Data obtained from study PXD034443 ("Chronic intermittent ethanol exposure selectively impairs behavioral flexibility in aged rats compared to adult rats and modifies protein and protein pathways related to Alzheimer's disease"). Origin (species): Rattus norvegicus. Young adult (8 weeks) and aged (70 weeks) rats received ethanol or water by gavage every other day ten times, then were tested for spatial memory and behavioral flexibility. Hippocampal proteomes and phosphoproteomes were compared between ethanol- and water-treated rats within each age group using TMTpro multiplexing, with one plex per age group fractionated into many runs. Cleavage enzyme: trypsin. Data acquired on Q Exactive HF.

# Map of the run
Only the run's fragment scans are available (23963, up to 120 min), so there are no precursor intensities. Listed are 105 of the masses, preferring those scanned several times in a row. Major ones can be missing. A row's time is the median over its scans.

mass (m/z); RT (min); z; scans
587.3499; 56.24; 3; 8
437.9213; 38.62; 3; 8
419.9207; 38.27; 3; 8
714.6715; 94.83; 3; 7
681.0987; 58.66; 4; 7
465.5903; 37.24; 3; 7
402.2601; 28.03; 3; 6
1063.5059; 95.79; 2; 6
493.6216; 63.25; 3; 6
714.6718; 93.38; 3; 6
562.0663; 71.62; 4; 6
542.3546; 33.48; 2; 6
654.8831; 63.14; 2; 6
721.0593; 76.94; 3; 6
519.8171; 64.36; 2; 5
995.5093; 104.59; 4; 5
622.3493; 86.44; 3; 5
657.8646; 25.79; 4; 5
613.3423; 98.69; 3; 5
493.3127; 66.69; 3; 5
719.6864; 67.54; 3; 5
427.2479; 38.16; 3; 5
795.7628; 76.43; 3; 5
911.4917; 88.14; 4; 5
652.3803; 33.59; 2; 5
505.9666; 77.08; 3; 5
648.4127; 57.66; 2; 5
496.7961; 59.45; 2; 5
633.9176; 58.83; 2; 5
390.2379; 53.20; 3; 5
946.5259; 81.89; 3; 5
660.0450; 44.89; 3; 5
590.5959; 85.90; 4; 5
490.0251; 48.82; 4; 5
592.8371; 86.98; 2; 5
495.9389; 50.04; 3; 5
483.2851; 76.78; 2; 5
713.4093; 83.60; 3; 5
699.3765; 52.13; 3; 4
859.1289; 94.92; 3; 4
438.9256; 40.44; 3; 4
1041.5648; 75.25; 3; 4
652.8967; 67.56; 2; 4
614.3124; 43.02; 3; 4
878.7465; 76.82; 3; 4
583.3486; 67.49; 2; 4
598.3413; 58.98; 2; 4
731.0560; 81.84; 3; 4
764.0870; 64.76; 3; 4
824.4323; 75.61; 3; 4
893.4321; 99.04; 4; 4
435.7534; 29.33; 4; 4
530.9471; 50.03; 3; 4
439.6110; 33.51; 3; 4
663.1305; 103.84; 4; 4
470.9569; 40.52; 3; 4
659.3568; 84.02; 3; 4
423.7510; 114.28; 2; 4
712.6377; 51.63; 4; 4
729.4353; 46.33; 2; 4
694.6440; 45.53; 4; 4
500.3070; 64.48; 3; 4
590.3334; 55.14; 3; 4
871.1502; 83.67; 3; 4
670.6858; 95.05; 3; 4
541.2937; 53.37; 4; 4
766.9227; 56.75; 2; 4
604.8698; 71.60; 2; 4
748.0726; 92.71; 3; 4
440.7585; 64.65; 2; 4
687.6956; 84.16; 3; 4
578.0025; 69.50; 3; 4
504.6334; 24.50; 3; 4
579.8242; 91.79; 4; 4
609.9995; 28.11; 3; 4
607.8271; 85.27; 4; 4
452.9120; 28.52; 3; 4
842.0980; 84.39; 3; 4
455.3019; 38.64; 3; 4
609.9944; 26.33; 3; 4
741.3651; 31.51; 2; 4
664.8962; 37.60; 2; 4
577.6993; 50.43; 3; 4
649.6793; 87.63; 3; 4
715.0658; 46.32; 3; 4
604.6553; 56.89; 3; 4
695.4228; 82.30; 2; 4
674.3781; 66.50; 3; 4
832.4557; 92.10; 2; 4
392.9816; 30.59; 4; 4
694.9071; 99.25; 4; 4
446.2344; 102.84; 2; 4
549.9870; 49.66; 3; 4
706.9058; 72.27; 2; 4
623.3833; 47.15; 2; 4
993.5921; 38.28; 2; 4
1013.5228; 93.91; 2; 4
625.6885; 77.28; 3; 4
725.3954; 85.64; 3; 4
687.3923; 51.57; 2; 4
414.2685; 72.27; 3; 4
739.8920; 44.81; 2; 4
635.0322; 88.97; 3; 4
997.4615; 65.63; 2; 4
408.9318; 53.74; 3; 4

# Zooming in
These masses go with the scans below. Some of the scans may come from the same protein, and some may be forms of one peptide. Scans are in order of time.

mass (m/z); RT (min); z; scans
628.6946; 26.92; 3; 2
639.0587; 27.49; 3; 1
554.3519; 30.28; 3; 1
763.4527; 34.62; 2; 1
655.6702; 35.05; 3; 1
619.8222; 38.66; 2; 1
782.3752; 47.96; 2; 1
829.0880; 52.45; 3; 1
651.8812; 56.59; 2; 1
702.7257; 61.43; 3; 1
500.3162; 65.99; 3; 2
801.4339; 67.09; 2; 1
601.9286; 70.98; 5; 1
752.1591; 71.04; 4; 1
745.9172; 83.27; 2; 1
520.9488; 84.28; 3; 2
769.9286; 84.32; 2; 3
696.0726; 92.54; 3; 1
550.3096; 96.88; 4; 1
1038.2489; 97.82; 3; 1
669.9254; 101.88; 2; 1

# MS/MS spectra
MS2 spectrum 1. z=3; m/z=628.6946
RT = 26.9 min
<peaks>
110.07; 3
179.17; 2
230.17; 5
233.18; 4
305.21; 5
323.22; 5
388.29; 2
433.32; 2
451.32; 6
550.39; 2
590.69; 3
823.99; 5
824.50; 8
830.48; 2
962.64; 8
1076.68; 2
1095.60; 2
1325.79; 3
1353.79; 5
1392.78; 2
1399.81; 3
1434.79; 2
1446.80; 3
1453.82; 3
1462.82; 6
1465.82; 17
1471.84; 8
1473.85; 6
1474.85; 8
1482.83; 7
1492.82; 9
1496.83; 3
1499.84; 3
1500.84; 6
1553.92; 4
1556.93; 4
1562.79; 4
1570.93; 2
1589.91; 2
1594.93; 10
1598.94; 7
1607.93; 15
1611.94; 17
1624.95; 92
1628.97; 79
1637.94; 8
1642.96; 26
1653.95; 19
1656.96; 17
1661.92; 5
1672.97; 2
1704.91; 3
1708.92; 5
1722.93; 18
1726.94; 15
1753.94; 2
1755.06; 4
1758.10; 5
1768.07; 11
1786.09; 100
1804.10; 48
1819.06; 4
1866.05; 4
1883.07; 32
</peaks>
Labelled peaks: 451.32: y1 | 550.39: y2 | 1325.79: y6-H3PO4 | 962.64: b3-H3PO4 | 1076.68: b4-H3PO4 | 433.32: a1 | 305.21: whole tag
Peptide call: [+304.2071]-RK[+304.2071]S[+79.9663]NC[+57.0215]VK[+304.2071] (0.90)
From: Kinesin-like protein KIF2A (Kif2a, Q9WV63)

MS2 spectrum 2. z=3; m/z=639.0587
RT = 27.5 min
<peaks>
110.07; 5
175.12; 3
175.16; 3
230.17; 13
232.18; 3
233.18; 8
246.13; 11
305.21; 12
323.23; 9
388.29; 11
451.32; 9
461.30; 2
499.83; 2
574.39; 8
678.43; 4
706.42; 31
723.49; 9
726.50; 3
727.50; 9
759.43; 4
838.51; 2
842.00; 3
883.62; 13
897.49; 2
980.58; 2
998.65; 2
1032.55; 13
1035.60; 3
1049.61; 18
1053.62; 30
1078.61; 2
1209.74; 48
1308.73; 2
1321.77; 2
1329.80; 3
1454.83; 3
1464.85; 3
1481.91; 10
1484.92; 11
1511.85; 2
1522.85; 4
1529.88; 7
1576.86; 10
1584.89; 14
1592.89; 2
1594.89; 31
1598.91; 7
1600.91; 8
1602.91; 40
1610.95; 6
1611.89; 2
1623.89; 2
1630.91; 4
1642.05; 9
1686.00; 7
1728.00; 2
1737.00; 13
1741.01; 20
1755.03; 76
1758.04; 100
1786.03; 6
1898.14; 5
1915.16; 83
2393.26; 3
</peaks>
Labelled peaks: 451.32: y1 | 883.62: y2 | 998.65: y3 | 499.83: y3(2+) | 1209.74: y5 | 1642.05: y6 | 706.42: b3 | 1032.55: b6 | 1464.85: b7 | 246.13: a2 | 678.43: a3 | 1915.16: precursor | 305.21: whole tag
Peptide call: C[+57.0215]IK[+304.2071]PNDK[+304.2071]K[+304.2071] (0.95)
From: Unconventional myosin-Id (Myo1d, Q63357) (or a close relative)

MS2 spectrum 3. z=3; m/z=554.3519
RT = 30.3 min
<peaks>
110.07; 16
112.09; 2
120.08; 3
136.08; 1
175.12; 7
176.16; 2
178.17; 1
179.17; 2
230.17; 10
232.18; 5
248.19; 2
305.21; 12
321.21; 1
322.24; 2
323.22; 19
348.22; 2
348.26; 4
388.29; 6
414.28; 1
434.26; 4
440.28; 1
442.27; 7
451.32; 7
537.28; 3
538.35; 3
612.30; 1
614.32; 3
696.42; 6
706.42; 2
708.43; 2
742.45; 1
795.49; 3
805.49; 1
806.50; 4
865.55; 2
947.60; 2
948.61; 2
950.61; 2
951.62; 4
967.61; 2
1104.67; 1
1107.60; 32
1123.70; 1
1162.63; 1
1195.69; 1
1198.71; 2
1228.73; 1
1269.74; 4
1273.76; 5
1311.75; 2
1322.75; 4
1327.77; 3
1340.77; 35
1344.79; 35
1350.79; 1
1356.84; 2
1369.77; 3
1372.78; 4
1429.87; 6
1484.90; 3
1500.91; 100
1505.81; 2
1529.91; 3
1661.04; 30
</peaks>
Labelled peaks: 451.32: y1 | 538.35: y2 | 696.42: y4 | 795.49: y5 | 434.26: b1 | 1123.70: b5 | 948.61: b3-NH3 | 1661.04: precursor | 305.21: whole tag
Peptide call: [+304.2071]-EK[+304.2071]VGTSK[+304.2071] (0.90)
From: GMP synthase [glutamine-hydrolyzing] (Gmps, Q4V7C6)

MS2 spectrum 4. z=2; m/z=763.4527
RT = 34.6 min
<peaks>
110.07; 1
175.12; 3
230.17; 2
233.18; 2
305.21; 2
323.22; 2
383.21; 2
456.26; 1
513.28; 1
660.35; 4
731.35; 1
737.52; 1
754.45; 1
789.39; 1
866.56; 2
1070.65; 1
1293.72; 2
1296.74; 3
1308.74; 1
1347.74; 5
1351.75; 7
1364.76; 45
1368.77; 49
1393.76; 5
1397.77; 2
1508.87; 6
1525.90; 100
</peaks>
Labelled peaks: 175.12: y1 | 456.26: y4 | 513.28: y5 | 660.35: y6 | 789.39: y7 | 737.52: b1 | 866.56: b2 | 1070.65: b4 | 754.45: precursor-H2O(2+) | 1525.90: precursor | 305.21: whole tag
Peptide call: [+304.2071]-K[+304.2071]EFGPPSR (0.90)
From: Kinesin-like protein KIF2A (Kif2a, Q9WV63)

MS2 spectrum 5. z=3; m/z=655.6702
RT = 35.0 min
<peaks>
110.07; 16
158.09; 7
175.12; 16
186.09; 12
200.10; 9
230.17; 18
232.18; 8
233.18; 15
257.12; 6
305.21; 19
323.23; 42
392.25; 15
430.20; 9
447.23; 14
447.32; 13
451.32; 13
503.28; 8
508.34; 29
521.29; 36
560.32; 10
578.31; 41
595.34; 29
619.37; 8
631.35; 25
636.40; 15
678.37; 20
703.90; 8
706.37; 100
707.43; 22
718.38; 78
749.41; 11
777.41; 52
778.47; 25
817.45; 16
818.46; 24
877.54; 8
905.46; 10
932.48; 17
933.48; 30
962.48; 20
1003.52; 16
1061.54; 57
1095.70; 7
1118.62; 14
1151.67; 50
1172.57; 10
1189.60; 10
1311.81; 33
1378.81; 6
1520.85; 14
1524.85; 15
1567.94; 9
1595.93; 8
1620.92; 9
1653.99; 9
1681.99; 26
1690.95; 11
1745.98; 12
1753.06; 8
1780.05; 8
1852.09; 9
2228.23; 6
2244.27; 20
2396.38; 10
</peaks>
Labelled peaks: 175.12: y1 | 447.23: y4 | 560.32: y5 | 631.35: y6 | 718.38: y7 | 817.45: y8 | 932.48: y9 | 1003.52: y10 | 392.25: b1 | 521.29: b2 | 578.31: b3 | 706.37: b4 | 777.41: b5 | 905.46: b6 | 962.48: b7 | 158.09: y1-NH3 | 430.20: y4-NH3 | 503.28: b2-H2O | 678.37: a4 | 749.41: a5 | 257.12: internal GQA | 305.21: whole tag
Peptide call: [+304.2071]-SEGQAQGADVSAINGTR (0.99)
From: Coiled-coil domain-containing protein 141 (Ccdc141, D3ZEY0)

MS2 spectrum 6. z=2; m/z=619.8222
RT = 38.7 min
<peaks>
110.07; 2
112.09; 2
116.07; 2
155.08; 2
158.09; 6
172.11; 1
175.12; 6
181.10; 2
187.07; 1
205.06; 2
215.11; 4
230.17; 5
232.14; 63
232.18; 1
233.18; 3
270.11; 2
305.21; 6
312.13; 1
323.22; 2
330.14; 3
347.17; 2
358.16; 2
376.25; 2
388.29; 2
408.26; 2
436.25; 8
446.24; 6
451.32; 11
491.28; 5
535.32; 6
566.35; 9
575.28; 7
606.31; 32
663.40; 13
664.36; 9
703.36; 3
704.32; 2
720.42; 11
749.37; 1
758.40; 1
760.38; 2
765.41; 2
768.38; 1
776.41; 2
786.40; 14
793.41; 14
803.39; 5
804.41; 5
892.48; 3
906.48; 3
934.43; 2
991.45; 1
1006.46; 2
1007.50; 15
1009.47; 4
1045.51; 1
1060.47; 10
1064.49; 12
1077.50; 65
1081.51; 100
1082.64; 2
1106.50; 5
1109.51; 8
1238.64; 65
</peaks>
Labelled peaks: 175.12: y1 | 232.14: y2 | 347.17: y3 | 446.24: y4 | 575.28: y5 | 704.32: y6 | 803.39: y7 | 436.25: b1 | 535.32: b2 | 664.36: b3 | 793.41: b4 | 892.48: b5 | 1007.50: b6 | 158.09: y1-NH3 | 215.11: y2-NH3 | 330.14: y3-NH3 | 408.26: a1 | 765.41: a4 | 1238.64: precursor | 358.16: internal VEE | 112.09: imm. R-NH3 | 305.21: whole tag
Peptide call: [+304.2071]-MVEEVDGR (0.99)
From: protein-tyrosine-phosphatase (Ptprd, A0ABK0LD14)

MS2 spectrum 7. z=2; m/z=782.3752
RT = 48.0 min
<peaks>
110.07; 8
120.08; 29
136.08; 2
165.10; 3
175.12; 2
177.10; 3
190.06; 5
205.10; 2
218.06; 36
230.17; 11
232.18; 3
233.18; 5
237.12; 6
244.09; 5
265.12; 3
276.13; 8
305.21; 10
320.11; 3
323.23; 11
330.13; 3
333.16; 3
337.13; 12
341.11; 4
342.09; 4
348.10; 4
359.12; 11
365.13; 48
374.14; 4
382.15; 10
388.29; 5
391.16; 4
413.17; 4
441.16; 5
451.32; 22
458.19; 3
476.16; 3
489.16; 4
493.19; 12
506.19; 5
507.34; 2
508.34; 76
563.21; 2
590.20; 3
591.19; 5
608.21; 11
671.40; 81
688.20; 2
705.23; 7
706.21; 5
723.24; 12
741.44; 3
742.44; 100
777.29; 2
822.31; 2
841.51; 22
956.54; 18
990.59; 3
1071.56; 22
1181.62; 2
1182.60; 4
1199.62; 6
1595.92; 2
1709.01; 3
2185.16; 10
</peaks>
Labelled peaks: 451.32: y1 | 508.34: y2 | 671.40: y3 | 742.44: y4 | 841.51: y5 | 956.54: y6 | 1071.56: y7 | 1199.62: y8 | 218.06: b2 | 365.13: b3 | 493.19: b4 | 608.21: b5 | 723.24: b6 | 822.31: b7 | 1181.62: y8-H2O | 1182.60: y8-NH3 | 476.16: b4-NH3 | 590.20: b5-H2O | 591.19: b5-NH3 | 705.23: b6-H2O | 706.21: b6-NH3 | 190.06: a2 | 337.13: a3 | 177.10: internal GF-CO | 205.10: internal GF | 244.09: internal QD | 276.13: internal FQ | 330.13: internal DDV | 333.16: internal GFQ | 359.12: internal QDD | 391.16: internal FQD | 458.19: internal QDDV | 506.19: internal FQDD | 120.08: imm. F | 136.08: imm. Y | 305.21: whole tag
Peptide call: C[+57.0215]GFQDDVAYGK[+304.2071] (0.99)
From: Unconventional myosin-Id (Myo1d, Q63357)

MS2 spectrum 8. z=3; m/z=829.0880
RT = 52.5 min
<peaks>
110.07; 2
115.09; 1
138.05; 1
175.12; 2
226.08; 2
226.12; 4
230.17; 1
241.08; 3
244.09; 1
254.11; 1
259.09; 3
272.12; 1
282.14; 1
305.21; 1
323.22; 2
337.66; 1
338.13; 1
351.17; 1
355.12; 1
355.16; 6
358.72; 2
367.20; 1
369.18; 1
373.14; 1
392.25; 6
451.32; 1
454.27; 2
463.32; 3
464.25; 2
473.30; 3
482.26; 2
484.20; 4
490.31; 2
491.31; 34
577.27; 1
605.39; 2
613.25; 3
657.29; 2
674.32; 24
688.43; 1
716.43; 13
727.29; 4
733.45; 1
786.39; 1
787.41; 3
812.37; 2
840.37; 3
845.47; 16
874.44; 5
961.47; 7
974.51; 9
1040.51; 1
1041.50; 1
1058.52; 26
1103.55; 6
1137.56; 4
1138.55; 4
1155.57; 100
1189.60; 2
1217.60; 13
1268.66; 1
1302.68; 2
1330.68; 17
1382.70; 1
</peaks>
Labelled peaks: 175.12: y1 | 577.27: y5 | 674.32: y6 | 337.66: y6(2+) | 787.41: y7 | 874.44: y8 | 961.47: y9 | 1058.52: y10 | 1155.57: y11 | 1268.66: y12 | 1382.70: y13 | 392.25: b1 | 491.31: b2 | 716.43: b4 | 845.47: b5 | 974.51: b6 | 1103.55: b7 | 1217.60: b8 | 1330.68: b9 | 657.29: y6-NH3 | 1040.51: y10-H2O | 1041.50: y10-NH3 | 1137.56: y11-H2O | 1138.55: y11-NH3 | 473.30: b2-H2O | 463.32: a2 | 688.43: a4 | 1189.60: a8 | 1302.68: a9 | 226.08: internal EN-H2O | 226.12: internal PQ | 241.08: internal EE-H2O | 244.09: internal EN | 254.11: internal PSS-H2O | 259.09: internal EE | 272.12: internal PSS | 282.14: internal PPS | 355.12: internal EEN-H2O | 355.16: internal PQE | 369.18: internal PPSS | 373.14: internal EEN | 482.26: internal PPSSL | 484.20: internal PQEE | 613.25: internal PQEEE | 727.29: internal PQEEEN | 305.21: whole tag
Peptide call: [+304.2071]-SVPQEEENLPPSSLPSNNSR (0.99)
From: Fragile X messenger ribonucleoprotein 1 (Fmr1, Q80WE1)

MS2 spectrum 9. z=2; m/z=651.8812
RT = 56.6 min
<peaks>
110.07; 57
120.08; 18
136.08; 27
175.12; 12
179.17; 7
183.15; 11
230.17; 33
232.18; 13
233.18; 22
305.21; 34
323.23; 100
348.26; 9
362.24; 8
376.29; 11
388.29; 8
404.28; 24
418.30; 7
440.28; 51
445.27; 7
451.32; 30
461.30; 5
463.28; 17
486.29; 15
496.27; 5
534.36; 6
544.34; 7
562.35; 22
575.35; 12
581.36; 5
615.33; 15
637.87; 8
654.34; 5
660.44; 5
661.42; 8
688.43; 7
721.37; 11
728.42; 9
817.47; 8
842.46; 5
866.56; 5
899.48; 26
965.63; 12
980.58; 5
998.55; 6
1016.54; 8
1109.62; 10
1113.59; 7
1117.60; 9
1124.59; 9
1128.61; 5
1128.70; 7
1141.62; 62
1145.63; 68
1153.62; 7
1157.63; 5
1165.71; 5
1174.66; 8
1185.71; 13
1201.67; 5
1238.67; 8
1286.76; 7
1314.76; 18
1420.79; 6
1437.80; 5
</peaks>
Labelled peaks: -
Peptide call: unidentified

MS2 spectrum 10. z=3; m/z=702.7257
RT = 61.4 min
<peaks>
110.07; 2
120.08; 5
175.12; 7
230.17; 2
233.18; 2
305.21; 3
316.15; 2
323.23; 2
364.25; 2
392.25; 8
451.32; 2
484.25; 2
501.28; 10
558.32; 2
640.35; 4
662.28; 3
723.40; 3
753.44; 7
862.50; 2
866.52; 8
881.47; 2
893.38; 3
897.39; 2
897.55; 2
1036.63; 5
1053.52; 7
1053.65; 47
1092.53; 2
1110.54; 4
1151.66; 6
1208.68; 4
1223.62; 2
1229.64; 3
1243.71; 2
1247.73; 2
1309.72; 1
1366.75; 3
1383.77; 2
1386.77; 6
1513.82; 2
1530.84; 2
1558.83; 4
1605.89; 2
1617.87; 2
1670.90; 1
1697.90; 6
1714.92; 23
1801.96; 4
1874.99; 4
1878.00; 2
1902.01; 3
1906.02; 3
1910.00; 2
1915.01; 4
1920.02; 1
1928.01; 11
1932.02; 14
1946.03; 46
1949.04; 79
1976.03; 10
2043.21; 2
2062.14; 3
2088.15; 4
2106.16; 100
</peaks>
Labelled peaks: 175.12: y1 | 501.28: y4 | 1053.65: y9 | 1383.77: y13 | 1530.84: y14 | 1617.87: y15 | 1714.92: y16 | 392.25: b1 | 723.40: b4 | 881.47: b6 | 1053.52: b8 | 1110.54: b9 | 1223.62: b10 | 1605.89: b13 | 484.25: y4-NH3 | 640.35: y5-NH3 | 753.44: y6-NH3 | 866.52: y7-NH3 | 1036.63: y9-NH3 | 1151.66: y10-NH3 | 1208.68: y11-NH3 | 1309.72: y12-NH3 | 1366.75: y13-NH3 | 1513.82: y14-NH3 | 1697.90: y16-NH3 | 558.32: b3-H2O | 1092.53: b9-H2O | 1915.01: b16-NH3 | 364.25: a1 | 2106.16: precursor | 120.08: imm. F | 305.21: whole tag
Peptide call: [+304.2071]-SPSFGTGDGLLLRPQTR (0.99)
From: Rho guanine nucleotide exchange factor 17 (Arhgef17, A0A0G2JXT9)

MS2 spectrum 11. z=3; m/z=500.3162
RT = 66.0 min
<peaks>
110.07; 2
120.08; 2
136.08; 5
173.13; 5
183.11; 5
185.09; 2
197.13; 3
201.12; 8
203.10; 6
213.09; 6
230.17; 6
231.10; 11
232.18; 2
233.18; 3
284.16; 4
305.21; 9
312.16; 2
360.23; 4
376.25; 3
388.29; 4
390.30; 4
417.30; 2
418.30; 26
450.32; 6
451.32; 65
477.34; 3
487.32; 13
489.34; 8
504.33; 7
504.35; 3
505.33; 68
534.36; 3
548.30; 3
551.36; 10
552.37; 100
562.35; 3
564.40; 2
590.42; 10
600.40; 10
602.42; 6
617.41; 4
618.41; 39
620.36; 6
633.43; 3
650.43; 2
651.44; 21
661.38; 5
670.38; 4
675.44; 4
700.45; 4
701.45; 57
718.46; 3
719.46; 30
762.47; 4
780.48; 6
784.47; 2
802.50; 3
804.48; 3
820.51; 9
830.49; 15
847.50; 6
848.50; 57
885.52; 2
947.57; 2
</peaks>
Labelled peaks: 451.32: y1 | 552.37: y2 | 651.44: y3 | 780.48: y4 | 418.30: b1 | 505.33: b2 | 618.41: b3 | 719.46: b4 | 848.50: b5 | 947.57: b6 | 534.36: y2-H2O | 633.43: y3-H2O | 762.47: y4-H2O | 487.32: b2-H2O | 600.40: b3-H2O | 701.45: b4-H2O | 830.49: b5-H2O | 390.30: a1 | 477.34: a2 | 590.42: a3 | 820.51: a5 | 173.13: internal SI-CO | 183.11: internal SI-H2O | 201.12: internal SI | 203.10: internal TE-CO | 213.09: internal TE-H2O | 231.10: internal TE | 305.21: whole tag
Peptide call: [+304.2071]-LSITEVTK[+304.2071] (0.99)
From: Unconventional myosin-Id (Myo1d, Q63357)

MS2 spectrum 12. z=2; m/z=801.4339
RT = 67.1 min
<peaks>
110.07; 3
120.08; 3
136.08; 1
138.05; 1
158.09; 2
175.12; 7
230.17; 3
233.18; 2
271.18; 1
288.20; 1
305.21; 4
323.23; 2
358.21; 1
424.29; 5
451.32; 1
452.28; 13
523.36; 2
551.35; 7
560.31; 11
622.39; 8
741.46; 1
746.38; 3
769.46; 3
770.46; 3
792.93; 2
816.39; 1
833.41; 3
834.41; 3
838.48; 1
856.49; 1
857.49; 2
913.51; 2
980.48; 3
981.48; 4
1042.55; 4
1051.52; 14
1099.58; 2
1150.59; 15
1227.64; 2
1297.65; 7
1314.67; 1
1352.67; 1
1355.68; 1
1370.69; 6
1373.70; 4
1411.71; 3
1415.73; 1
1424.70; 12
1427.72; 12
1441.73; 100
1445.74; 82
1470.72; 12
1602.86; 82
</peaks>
Labelled peaks: 175.12: y1 | 288.20: y2 | 560.31: y5 | 746.38: y7 | 833.41: y8 | 980.48: y9 | 1051.52: y10 | 1150.59: y11 | 452.28: b1 | 551.35: b2 | 622.39: b3 | 769.46: b4 | 856.49: b5 | 913.51: b6 | 1042.55: b7 | 1099.58: b8 | 1227.64: b9 | 1314.67: b10 | 158.09: y1-NH3 | 271.18: y2-NH3 | 358.21: y3-NH3 | 816.39: y8-NH3 | 838.48: b5-H2O | 424.29: a1 | 523.36: a2 | 741.46: a4 | 120.08: imm. F | 305.21: whole tag | 834.41: y8 M+1
Peptide call: [+304.2071]-FVAFSGEGQSLR (0.99)
From: Ubiquitin recognition factor in ER-associated degradation protein 1 (Ufd1, Q9ES53)

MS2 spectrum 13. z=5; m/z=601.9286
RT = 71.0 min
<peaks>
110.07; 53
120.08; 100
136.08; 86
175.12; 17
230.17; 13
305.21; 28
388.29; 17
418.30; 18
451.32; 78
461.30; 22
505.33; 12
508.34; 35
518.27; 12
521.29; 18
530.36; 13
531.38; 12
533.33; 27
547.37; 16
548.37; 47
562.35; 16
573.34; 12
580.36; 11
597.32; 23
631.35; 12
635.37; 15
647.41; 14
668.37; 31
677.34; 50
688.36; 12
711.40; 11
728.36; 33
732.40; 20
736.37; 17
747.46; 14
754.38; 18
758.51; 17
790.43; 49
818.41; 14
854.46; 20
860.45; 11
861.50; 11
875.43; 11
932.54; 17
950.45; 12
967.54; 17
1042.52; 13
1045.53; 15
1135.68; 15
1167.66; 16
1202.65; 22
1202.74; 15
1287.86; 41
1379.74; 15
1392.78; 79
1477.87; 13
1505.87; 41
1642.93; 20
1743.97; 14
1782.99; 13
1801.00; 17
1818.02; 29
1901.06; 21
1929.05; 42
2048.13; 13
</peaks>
Labelled peaks: 451.32: y1 | 508.34: y2 | 668.37: y3 | 1135.68: b7 | 1392.78: b10 | 1505.87: b11 | 1642.93: b12 | 1743.97: b13 | 1801.00: b14 | 1929.05: b15 | 1782.99: b14-H2O | 1477.87: a11 | 1901.06: a15 | 110.07: imm. H | 120.08: imm. F | 136.08: imm. Y | 305.21: whole tag
Peptide call: [+304.2071]-RTELFIAAEGIHTGQFVYC[+57.0215]GK[+304.2071] (0.99)
From: Large ribosomal subunit protein uL2 (Rpl8, P62919)
Likely co-fragmented peptide: [+304.2071]-YEMFAQTLQQSR/3 at m/z 602.64, with 175.12: y1 | 518.27: y4 | 597.32: b2 | 631.35: y5 | 728.36: b3 | 732.40: y6 | 860.45: y7 | 875.43: b4

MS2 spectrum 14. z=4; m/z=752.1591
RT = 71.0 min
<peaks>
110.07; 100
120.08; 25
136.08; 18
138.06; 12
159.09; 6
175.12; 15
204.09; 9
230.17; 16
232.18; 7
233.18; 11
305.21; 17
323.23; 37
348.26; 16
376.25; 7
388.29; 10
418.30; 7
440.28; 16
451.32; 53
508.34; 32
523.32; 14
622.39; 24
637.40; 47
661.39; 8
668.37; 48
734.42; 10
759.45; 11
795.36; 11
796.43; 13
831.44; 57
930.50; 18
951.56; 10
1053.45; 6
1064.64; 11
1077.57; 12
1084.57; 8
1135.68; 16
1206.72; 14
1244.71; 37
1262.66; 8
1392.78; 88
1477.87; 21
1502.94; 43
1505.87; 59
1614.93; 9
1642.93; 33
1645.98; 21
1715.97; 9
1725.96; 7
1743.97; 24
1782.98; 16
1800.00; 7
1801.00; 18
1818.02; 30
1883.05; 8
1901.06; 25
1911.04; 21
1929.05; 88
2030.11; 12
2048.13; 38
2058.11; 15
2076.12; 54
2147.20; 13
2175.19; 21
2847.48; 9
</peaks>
The same neutral mass as scan 13, in a different charge state and at about the same time. The peaks in common include scan 13's b11, b12, b13, b14, b15, y1, y2 and y3.
Labelled peaks: 451.32: y1 | 508.34: y2 | 668.37: y3 | 831.44: y4 | 930.50: y5 | 1077.57: y6 | 1262.66: y8 | 951.56: b5 | 1064.64: b6 | 1135.68: b7 | 1206.72: b8 | 1392.78: b10 | 1505.87: b11 | 1642.93: b12 | 1743.97: b13 | 1801.00: b14 | 1929.05: b15 | 2076.12: b16 | 2175.19: b17 | 1725.96: b13-H2O | 1782.98: b14-H2O | 1911.04: b15-H2O | 2058.11: b16-H2O | 1477.87: a11 | 1614.93: a12 | 1715.97: a13 | 1901.06: a15 | 2048.13: a16 | 2147.20: a17 | 110.07: imm. H | 120.08: imm. F | 136.08: imm. Y | 305.21: whole tag
Peptide call: [+304.2071]-RTELFIAAEGIHTGQFVYC[+57.0215]GK[+304.2071] (0.99)
From: Large ribosomal subunit protein uL2 (Rpl8, P62919)

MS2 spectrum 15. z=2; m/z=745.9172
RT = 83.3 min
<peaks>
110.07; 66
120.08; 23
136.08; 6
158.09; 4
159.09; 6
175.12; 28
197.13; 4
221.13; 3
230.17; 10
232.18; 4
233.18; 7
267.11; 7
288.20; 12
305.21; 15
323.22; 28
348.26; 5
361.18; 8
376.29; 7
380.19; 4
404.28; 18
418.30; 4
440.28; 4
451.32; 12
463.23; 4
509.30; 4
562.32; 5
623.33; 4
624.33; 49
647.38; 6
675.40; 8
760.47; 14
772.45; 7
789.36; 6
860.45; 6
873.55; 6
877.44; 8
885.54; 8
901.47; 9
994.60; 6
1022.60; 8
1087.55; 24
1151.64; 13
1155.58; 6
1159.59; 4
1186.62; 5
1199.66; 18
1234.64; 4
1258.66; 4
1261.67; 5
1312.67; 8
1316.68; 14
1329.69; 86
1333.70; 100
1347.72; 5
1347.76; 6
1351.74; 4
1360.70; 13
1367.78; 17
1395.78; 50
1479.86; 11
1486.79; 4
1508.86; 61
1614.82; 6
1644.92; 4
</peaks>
Labelled peaks: 175.12: y1 | 361.18: y3 | 901.47: y8 | 1087.55: y9 | 404.28: b1 | 647.38: b3 | 760.47: b4 | 873.55: b5 | 158.09: y1-NH3 | 376.29: a1 | 159.09: imm. W | 305.21: whole tag
Peptide call: [+304.2071]-VWGLLQEADR (0.90)
From: Coiled-coil domain-containing protein 141 (Ccdc141, D3ZEY0)

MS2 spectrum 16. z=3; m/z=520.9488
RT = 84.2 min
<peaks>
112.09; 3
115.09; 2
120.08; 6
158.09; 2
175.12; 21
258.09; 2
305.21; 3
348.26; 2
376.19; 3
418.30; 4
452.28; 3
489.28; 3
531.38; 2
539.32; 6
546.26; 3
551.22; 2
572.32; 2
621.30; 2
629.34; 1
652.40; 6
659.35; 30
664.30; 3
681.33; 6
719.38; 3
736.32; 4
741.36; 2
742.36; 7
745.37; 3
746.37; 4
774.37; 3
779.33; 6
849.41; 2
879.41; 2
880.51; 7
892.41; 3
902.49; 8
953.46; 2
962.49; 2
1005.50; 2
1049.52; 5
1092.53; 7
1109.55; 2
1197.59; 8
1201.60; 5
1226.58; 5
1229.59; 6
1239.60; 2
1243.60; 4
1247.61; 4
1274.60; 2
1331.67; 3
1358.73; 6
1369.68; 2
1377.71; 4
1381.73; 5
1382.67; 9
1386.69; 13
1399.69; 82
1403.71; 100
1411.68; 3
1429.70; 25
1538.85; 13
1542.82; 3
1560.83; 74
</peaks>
Labelled peaks: 175.12: y1 | 546.26: y5 | 659.35: y6 | 1109.55: y10 | 452.28: b1 | 539.32: b2 | 652.40: b3 | 902.49: b5 | 158.09: y1-NH3 | 779.33: y7-NH3 | 892.41: y8-NH3 | 1005.50: y9-NH3 | 1092.53: y10-NH3 | 1560.83: precursor | 112.09: imm. R-NH3 | 120.08: imm. F | 305.21: whole tag
Peptide call: [+304.2071]-FSLIDLAGNER and a sodium ion in place of a proton (+21.982 Da), position not fixed by the fragments (0.90)
From: Kinesin-like protein KIF2A (Kif2a, Q9WV63)

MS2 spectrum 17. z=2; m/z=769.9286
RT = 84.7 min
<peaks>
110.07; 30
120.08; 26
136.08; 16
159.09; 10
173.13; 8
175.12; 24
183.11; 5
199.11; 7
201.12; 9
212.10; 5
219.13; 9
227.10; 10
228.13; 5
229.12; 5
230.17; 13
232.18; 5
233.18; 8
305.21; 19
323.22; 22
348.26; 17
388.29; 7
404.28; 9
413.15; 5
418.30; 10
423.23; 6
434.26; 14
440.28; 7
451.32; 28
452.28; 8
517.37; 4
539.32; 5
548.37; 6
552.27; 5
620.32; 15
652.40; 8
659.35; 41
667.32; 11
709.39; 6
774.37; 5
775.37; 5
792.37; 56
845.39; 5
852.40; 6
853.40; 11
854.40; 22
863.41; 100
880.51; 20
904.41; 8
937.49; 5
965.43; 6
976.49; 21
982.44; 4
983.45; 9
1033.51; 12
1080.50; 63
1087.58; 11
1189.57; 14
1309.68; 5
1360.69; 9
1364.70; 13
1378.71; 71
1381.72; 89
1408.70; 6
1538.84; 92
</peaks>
Against scan 16, the neutral mass is about 21.98 Da lighter. The peaks in common include that scan's b1, b2, b3, y1 and y6. Moved by the same mass: that scan's b5 to 880.51, y10 to 1087.58.
Labelled peaks: 175.12: y1 | 659.35: y6 | 1087.58: y10 | 452.28: b1 | 539.32: b2 | 652.40: b3 | 880.51: b5 | 1538.84: precursor | 120.08: imm. F | 305.21: whole tag
Peptide call: [+304.2071]-FSLIDLAGNER (0.90)
From: Kinesin-like protein KIF2A (Kif2a, Q9WV63)

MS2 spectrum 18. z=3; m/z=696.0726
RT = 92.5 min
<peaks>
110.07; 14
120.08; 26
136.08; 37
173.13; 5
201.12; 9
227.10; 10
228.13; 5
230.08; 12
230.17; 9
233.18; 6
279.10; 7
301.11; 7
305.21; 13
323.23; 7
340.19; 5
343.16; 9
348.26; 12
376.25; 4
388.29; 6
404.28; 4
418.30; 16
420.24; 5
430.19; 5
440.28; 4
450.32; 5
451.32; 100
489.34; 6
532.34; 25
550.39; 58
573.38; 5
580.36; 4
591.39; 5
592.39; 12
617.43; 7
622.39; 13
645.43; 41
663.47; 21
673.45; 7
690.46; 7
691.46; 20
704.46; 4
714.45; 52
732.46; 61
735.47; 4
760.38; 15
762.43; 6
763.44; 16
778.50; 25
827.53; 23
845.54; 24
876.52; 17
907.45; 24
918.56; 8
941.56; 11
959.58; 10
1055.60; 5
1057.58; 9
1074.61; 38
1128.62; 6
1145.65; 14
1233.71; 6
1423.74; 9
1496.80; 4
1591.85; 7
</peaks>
Labelled peaks: 451.32: y1 | 550.39: y2 | 663.47: y3 | 778.50: y4 | 941.56: y5 | 418.30: b1 | 532.34: b2 | 645.43: b3 | 732.46: b4 | 845.54: b5 | 959.58: b6 | 1074.61: b7 | 1145.65: b8 | 1423.74: b10 | 714.45: b4-H2O | 827.53: b5-H2O | 1057.58: b7-NH3 | 1128.62: b8-NH3 | 617.43: a3 | 704.46: a4 | 173.13: internal LS-CO | 201.12: internal LS | 228.13: internal NL | 230.08: internal ND | 279.10: internal YD | 301.11: internal NDA | 343.16: internal LND | 430.19: internal SLND | 136.08: imm. Y | 305.21: whole tag
Peptide call: [+304.2071]-LNLSLNDAYDLVK[+304.2071] (0.99)
From: Dual specificity protein phosphatase (Dusp9, A0A0G2JYH3)

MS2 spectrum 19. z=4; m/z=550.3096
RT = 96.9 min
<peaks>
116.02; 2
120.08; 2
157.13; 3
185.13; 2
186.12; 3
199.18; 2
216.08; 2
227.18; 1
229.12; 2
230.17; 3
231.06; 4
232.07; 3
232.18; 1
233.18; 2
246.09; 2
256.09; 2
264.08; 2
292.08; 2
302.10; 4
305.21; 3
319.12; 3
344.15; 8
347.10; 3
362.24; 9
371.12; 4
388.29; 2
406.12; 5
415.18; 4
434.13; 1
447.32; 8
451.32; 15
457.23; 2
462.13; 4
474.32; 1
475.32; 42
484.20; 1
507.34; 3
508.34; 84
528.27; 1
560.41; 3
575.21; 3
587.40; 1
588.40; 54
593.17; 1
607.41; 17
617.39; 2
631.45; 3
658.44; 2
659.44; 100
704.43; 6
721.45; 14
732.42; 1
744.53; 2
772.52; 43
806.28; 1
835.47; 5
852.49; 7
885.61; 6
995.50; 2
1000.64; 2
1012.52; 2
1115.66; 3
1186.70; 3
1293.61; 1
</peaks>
Labelled peaks: 451.32: y1 | 508.34: y2 | 607.41: y3 | 721.45: y4 | 852.49: y5 | 1012.52: y6 | 362.24: b1 | 475.32: b2 | 588.40: b3 | 659.44: b4 | 772.52: b5 | 885.61: b6 | 1000.64: b7 | 1115.66: b8 | 1186.70: b9 | 704.43: y4-NH3 | 835.47: y5-NH3 | 995.50: y6-NH3 | 447.32: a2 | 560.41: a3 | 631.45: a4 | 744.53: a5 | 157.13: internal IA-CO | 185.13: internal IA | 199.18: internal II-CO | 227.18: internal II | 229.12: internal LD | 231.06: internal DD | 232.07: internal AC[+57.0215] | 246.09: internal MN | 264.08: internal C[+57.0215]M-CO | 292.08: internal C[+57.0215]M | 302.10: internal DDA | 344.15: internal LDD | 347.10: internal DAC[+57.0215] | 406.12: internal C[+57.0215]MN | 415.18: internal LDDA | 457.23: internal ILDD | 462.13: internal DDAC[+57.0215] | 305.21: whole tag
Peptide call: [+304.2071]-GIIAILDDAC[+57.0215]MNVGK[+304.2071] (0.99)
From: Unconventional myosin-Id (Myo1d, Q63357)

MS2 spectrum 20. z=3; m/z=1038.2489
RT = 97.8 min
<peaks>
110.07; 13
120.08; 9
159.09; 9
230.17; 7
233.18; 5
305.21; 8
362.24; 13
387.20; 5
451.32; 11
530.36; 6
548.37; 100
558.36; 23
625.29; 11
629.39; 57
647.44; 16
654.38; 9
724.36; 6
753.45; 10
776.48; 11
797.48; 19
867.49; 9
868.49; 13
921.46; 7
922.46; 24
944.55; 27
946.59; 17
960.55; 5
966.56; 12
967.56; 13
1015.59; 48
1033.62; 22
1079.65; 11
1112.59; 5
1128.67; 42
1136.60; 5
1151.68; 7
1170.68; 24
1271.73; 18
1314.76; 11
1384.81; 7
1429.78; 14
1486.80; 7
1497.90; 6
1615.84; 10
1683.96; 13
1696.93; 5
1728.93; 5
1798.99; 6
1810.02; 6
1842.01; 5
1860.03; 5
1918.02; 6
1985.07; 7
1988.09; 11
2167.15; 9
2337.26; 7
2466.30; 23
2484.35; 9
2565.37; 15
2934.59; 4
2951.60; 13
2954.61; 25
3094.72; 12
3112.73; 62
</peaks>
Labelled peaks: 451.32: y1 | 548.37: y2 | 647.44: y3 | 776.48: y4 | 946.59: y6 | 1033.62: y7 | 1170.68: y8 | 1271.73: y9 | 1384.81: y10 | 1497.90: y11 | 1683.96: y13 | 1798.99: y14 | 1985.07: y15 | 2484.35: y20 | 362.24: b1 | 558.36: b3 | 629.39: b4 | 797.48: b6 | 944.55: b7 | 1015.59: b8 | 1128.67: b9 | 1314.76: b10 | 1429.78: b11 | 1486.80: b12 | 1615.84: b13 | 1728.93: b14 | 1842.01: b15 | 2167.15: b18 | 1112.59: b19(2+) | 2337.26: b20 | 2466.30: b21 | 2565.37: b22 | 530.36: a3 | 3112.73: precursor | 387.20: internal APAF | 110.07: imm. H | 120.08: imm. F | 159.09: imm. W | 305.21: whole tag
Peptide call: [+304.2071]-GPVAPAFALWDGELLTHSGLEVPK[+304.2071] (0.99)
From: SPRY domain-containing protein 4 (Spryd4, Q4FZT8)
Likely co-fragmented peptide: [+304.2071]-TTFVNVIASGQFNEDM[+15.9949]IPTVGFNMR/3 at m/z 1036.85, with 654.38: b3 | 753.45: b4 | 867.49: b5 | 921.46: y8 | 966.56: b6 | 1079.65: b7

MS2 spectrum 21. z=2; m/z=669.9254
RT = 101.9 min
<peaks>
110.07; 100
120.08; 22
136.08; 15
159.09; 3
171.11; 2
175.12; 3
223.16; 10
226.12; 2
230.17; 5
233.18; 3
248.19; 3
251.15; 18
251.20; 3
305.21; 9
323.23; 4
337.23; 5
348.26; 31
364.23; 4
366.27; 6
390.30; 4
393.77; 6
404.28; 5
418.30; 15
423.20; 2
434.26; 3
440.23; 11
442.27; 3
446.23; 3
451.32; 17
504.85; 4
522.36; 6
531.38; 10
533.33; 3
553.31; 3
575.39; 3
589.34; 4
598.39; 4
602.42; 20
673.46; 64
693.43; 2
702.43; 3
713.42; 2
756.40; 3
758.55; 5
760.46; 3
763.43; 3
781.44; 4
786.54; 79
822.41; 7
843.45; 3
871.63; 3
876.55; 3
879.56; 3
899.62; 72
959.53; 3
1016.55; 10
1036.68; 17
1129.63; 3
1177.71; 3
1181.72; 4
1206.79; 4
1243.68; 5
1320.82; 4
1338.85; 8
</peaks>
Labelled peaks: 440.23: y4 | 553.31: y5 | 418.30: b1 | 531.38: b2 | 602.42: b3 | 673.46: b4 | 786.54: b5 | 899.62: b6 | 1036.68: b7 | 575.39: b8(2+) | 1206.79: b9 | 423.20: y4-NH3 | 390.30: a1 | 758.55: a5 | 871.63: a6 | 1338.85: precursor | 171.11: internal LG | 223.16: internal LH-CO | 251.15: internal LH | 364.23: internal ILH | 110.07: imm. H | 305.21: whole tag
Peptide call: [+304.2071]-ILAAILHLGN (0.98)
From: Unconventional myosin-Id (Myo1d, Q63357)

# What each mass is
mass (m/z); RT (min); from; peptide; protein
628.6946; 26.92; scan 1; [+304.2071]-RK[+304.2071]S[+79.9663]NC[+57.0215]VK[+304.2071]; Kif2a
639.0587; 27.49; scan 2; C[+57.0215]IK[+304.2071]PNDK[+304.2071]K[+304.2071]; Myo1d (or a close relative)
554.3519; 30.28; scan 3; [+304.2071]-EK[+304.2071]VGTSK[+304.2071]; Gmps
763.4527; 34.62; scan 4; [+304.2071]-K[+304.2071]EFGPPSR; Kif2a
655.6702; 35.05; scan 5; [+304.2071]-SEGQAQGADVSAINGTR; Ccdc141
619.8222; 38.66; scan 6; [+304.2071]-MVEEVDGR; Ptprd
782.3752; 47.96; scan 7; C[+57.0215]GFQDDVAYGK[+304.2071]; Myo1d
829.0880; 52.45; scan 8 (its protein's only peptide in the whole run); [+304.2071]-SVPQEEENLPPSSLPSNNSR; Fmr1 (rests on one peptide)
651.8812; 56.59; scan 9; no label; -
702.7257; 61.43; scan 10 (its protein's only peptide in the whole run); [+304.2071]-SPSFGTGDGLLLRPQTR; Arhgef17 (rests on one peptide)
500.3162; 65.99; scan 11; [+304.2071]-LSITEVTK[+304.2071]; Myo1d
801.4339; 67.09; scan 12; [+304.2071]-FVAFSGEGQSLR; Ufd1
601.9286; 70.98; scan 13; [+304.2071]-RTELFIAAEGIHTGQFVYC[+57.0215]GK[+304.2071]; Rpl8
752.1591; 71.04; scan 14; [+304.2071]-RTELFIAAEGIHTGQFVYC[+57.0215]GK[+304.2071]; Rpl8
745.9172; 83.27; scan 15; [+304.2071]-VWGLLQEADR; Ccdc141
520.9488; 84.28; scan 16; [+304.2071]-FSLIDLAGNER, carrying a sodium ion in place of a proton (+21.982 Da) at an undetermined site; Kif2a
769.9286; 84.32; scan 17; [+304.2071]-FSLIDLAGNER; Kif2a
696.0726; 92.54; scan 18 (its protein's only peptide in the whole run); [+304.2071]-LNLSLNDAYDLVK[+304.2071]; Dusp9 (rests on one peptide)
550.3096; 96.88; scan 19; [+304.2071]-GIIAILDDAC[+57.0215]MNVGK[+304.2071]; Myo1d
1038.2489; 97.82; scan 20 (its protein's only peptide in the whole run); [+304.2071]-GPVAPAFALWDGELLTHSGLEVPK[+304.2071]; Spryd4 (rests on one peptide)
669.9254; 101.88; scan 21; [+304.2071]-ILAAILHLGN; Myo1d

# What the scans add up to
- Scans 1, 4, 16 and 17: 3 peptides of Kinesin-like protein KIF2A (Kif2a, Q9WV63). These scans cover residues 146-160 and 452-462 of its 705 residues.
- Scans 2, 7, 11, 19 and 21: 5 peptides of Unconventional myosin-Id (Myo1d, Q63357). These scans cover residues 270-279, 451-465, 552-559, 589-596 and 666-676 of its 1006 residues. 1 of the peptides could also come from a close relative.
- Scans 5 and 15: 2 peptides of Coiled-coil domain-containing protein 141 (Ccdc141, D3ZEY0). These scans cover residues 81-90 and 1157-1173 of its 1530 residues.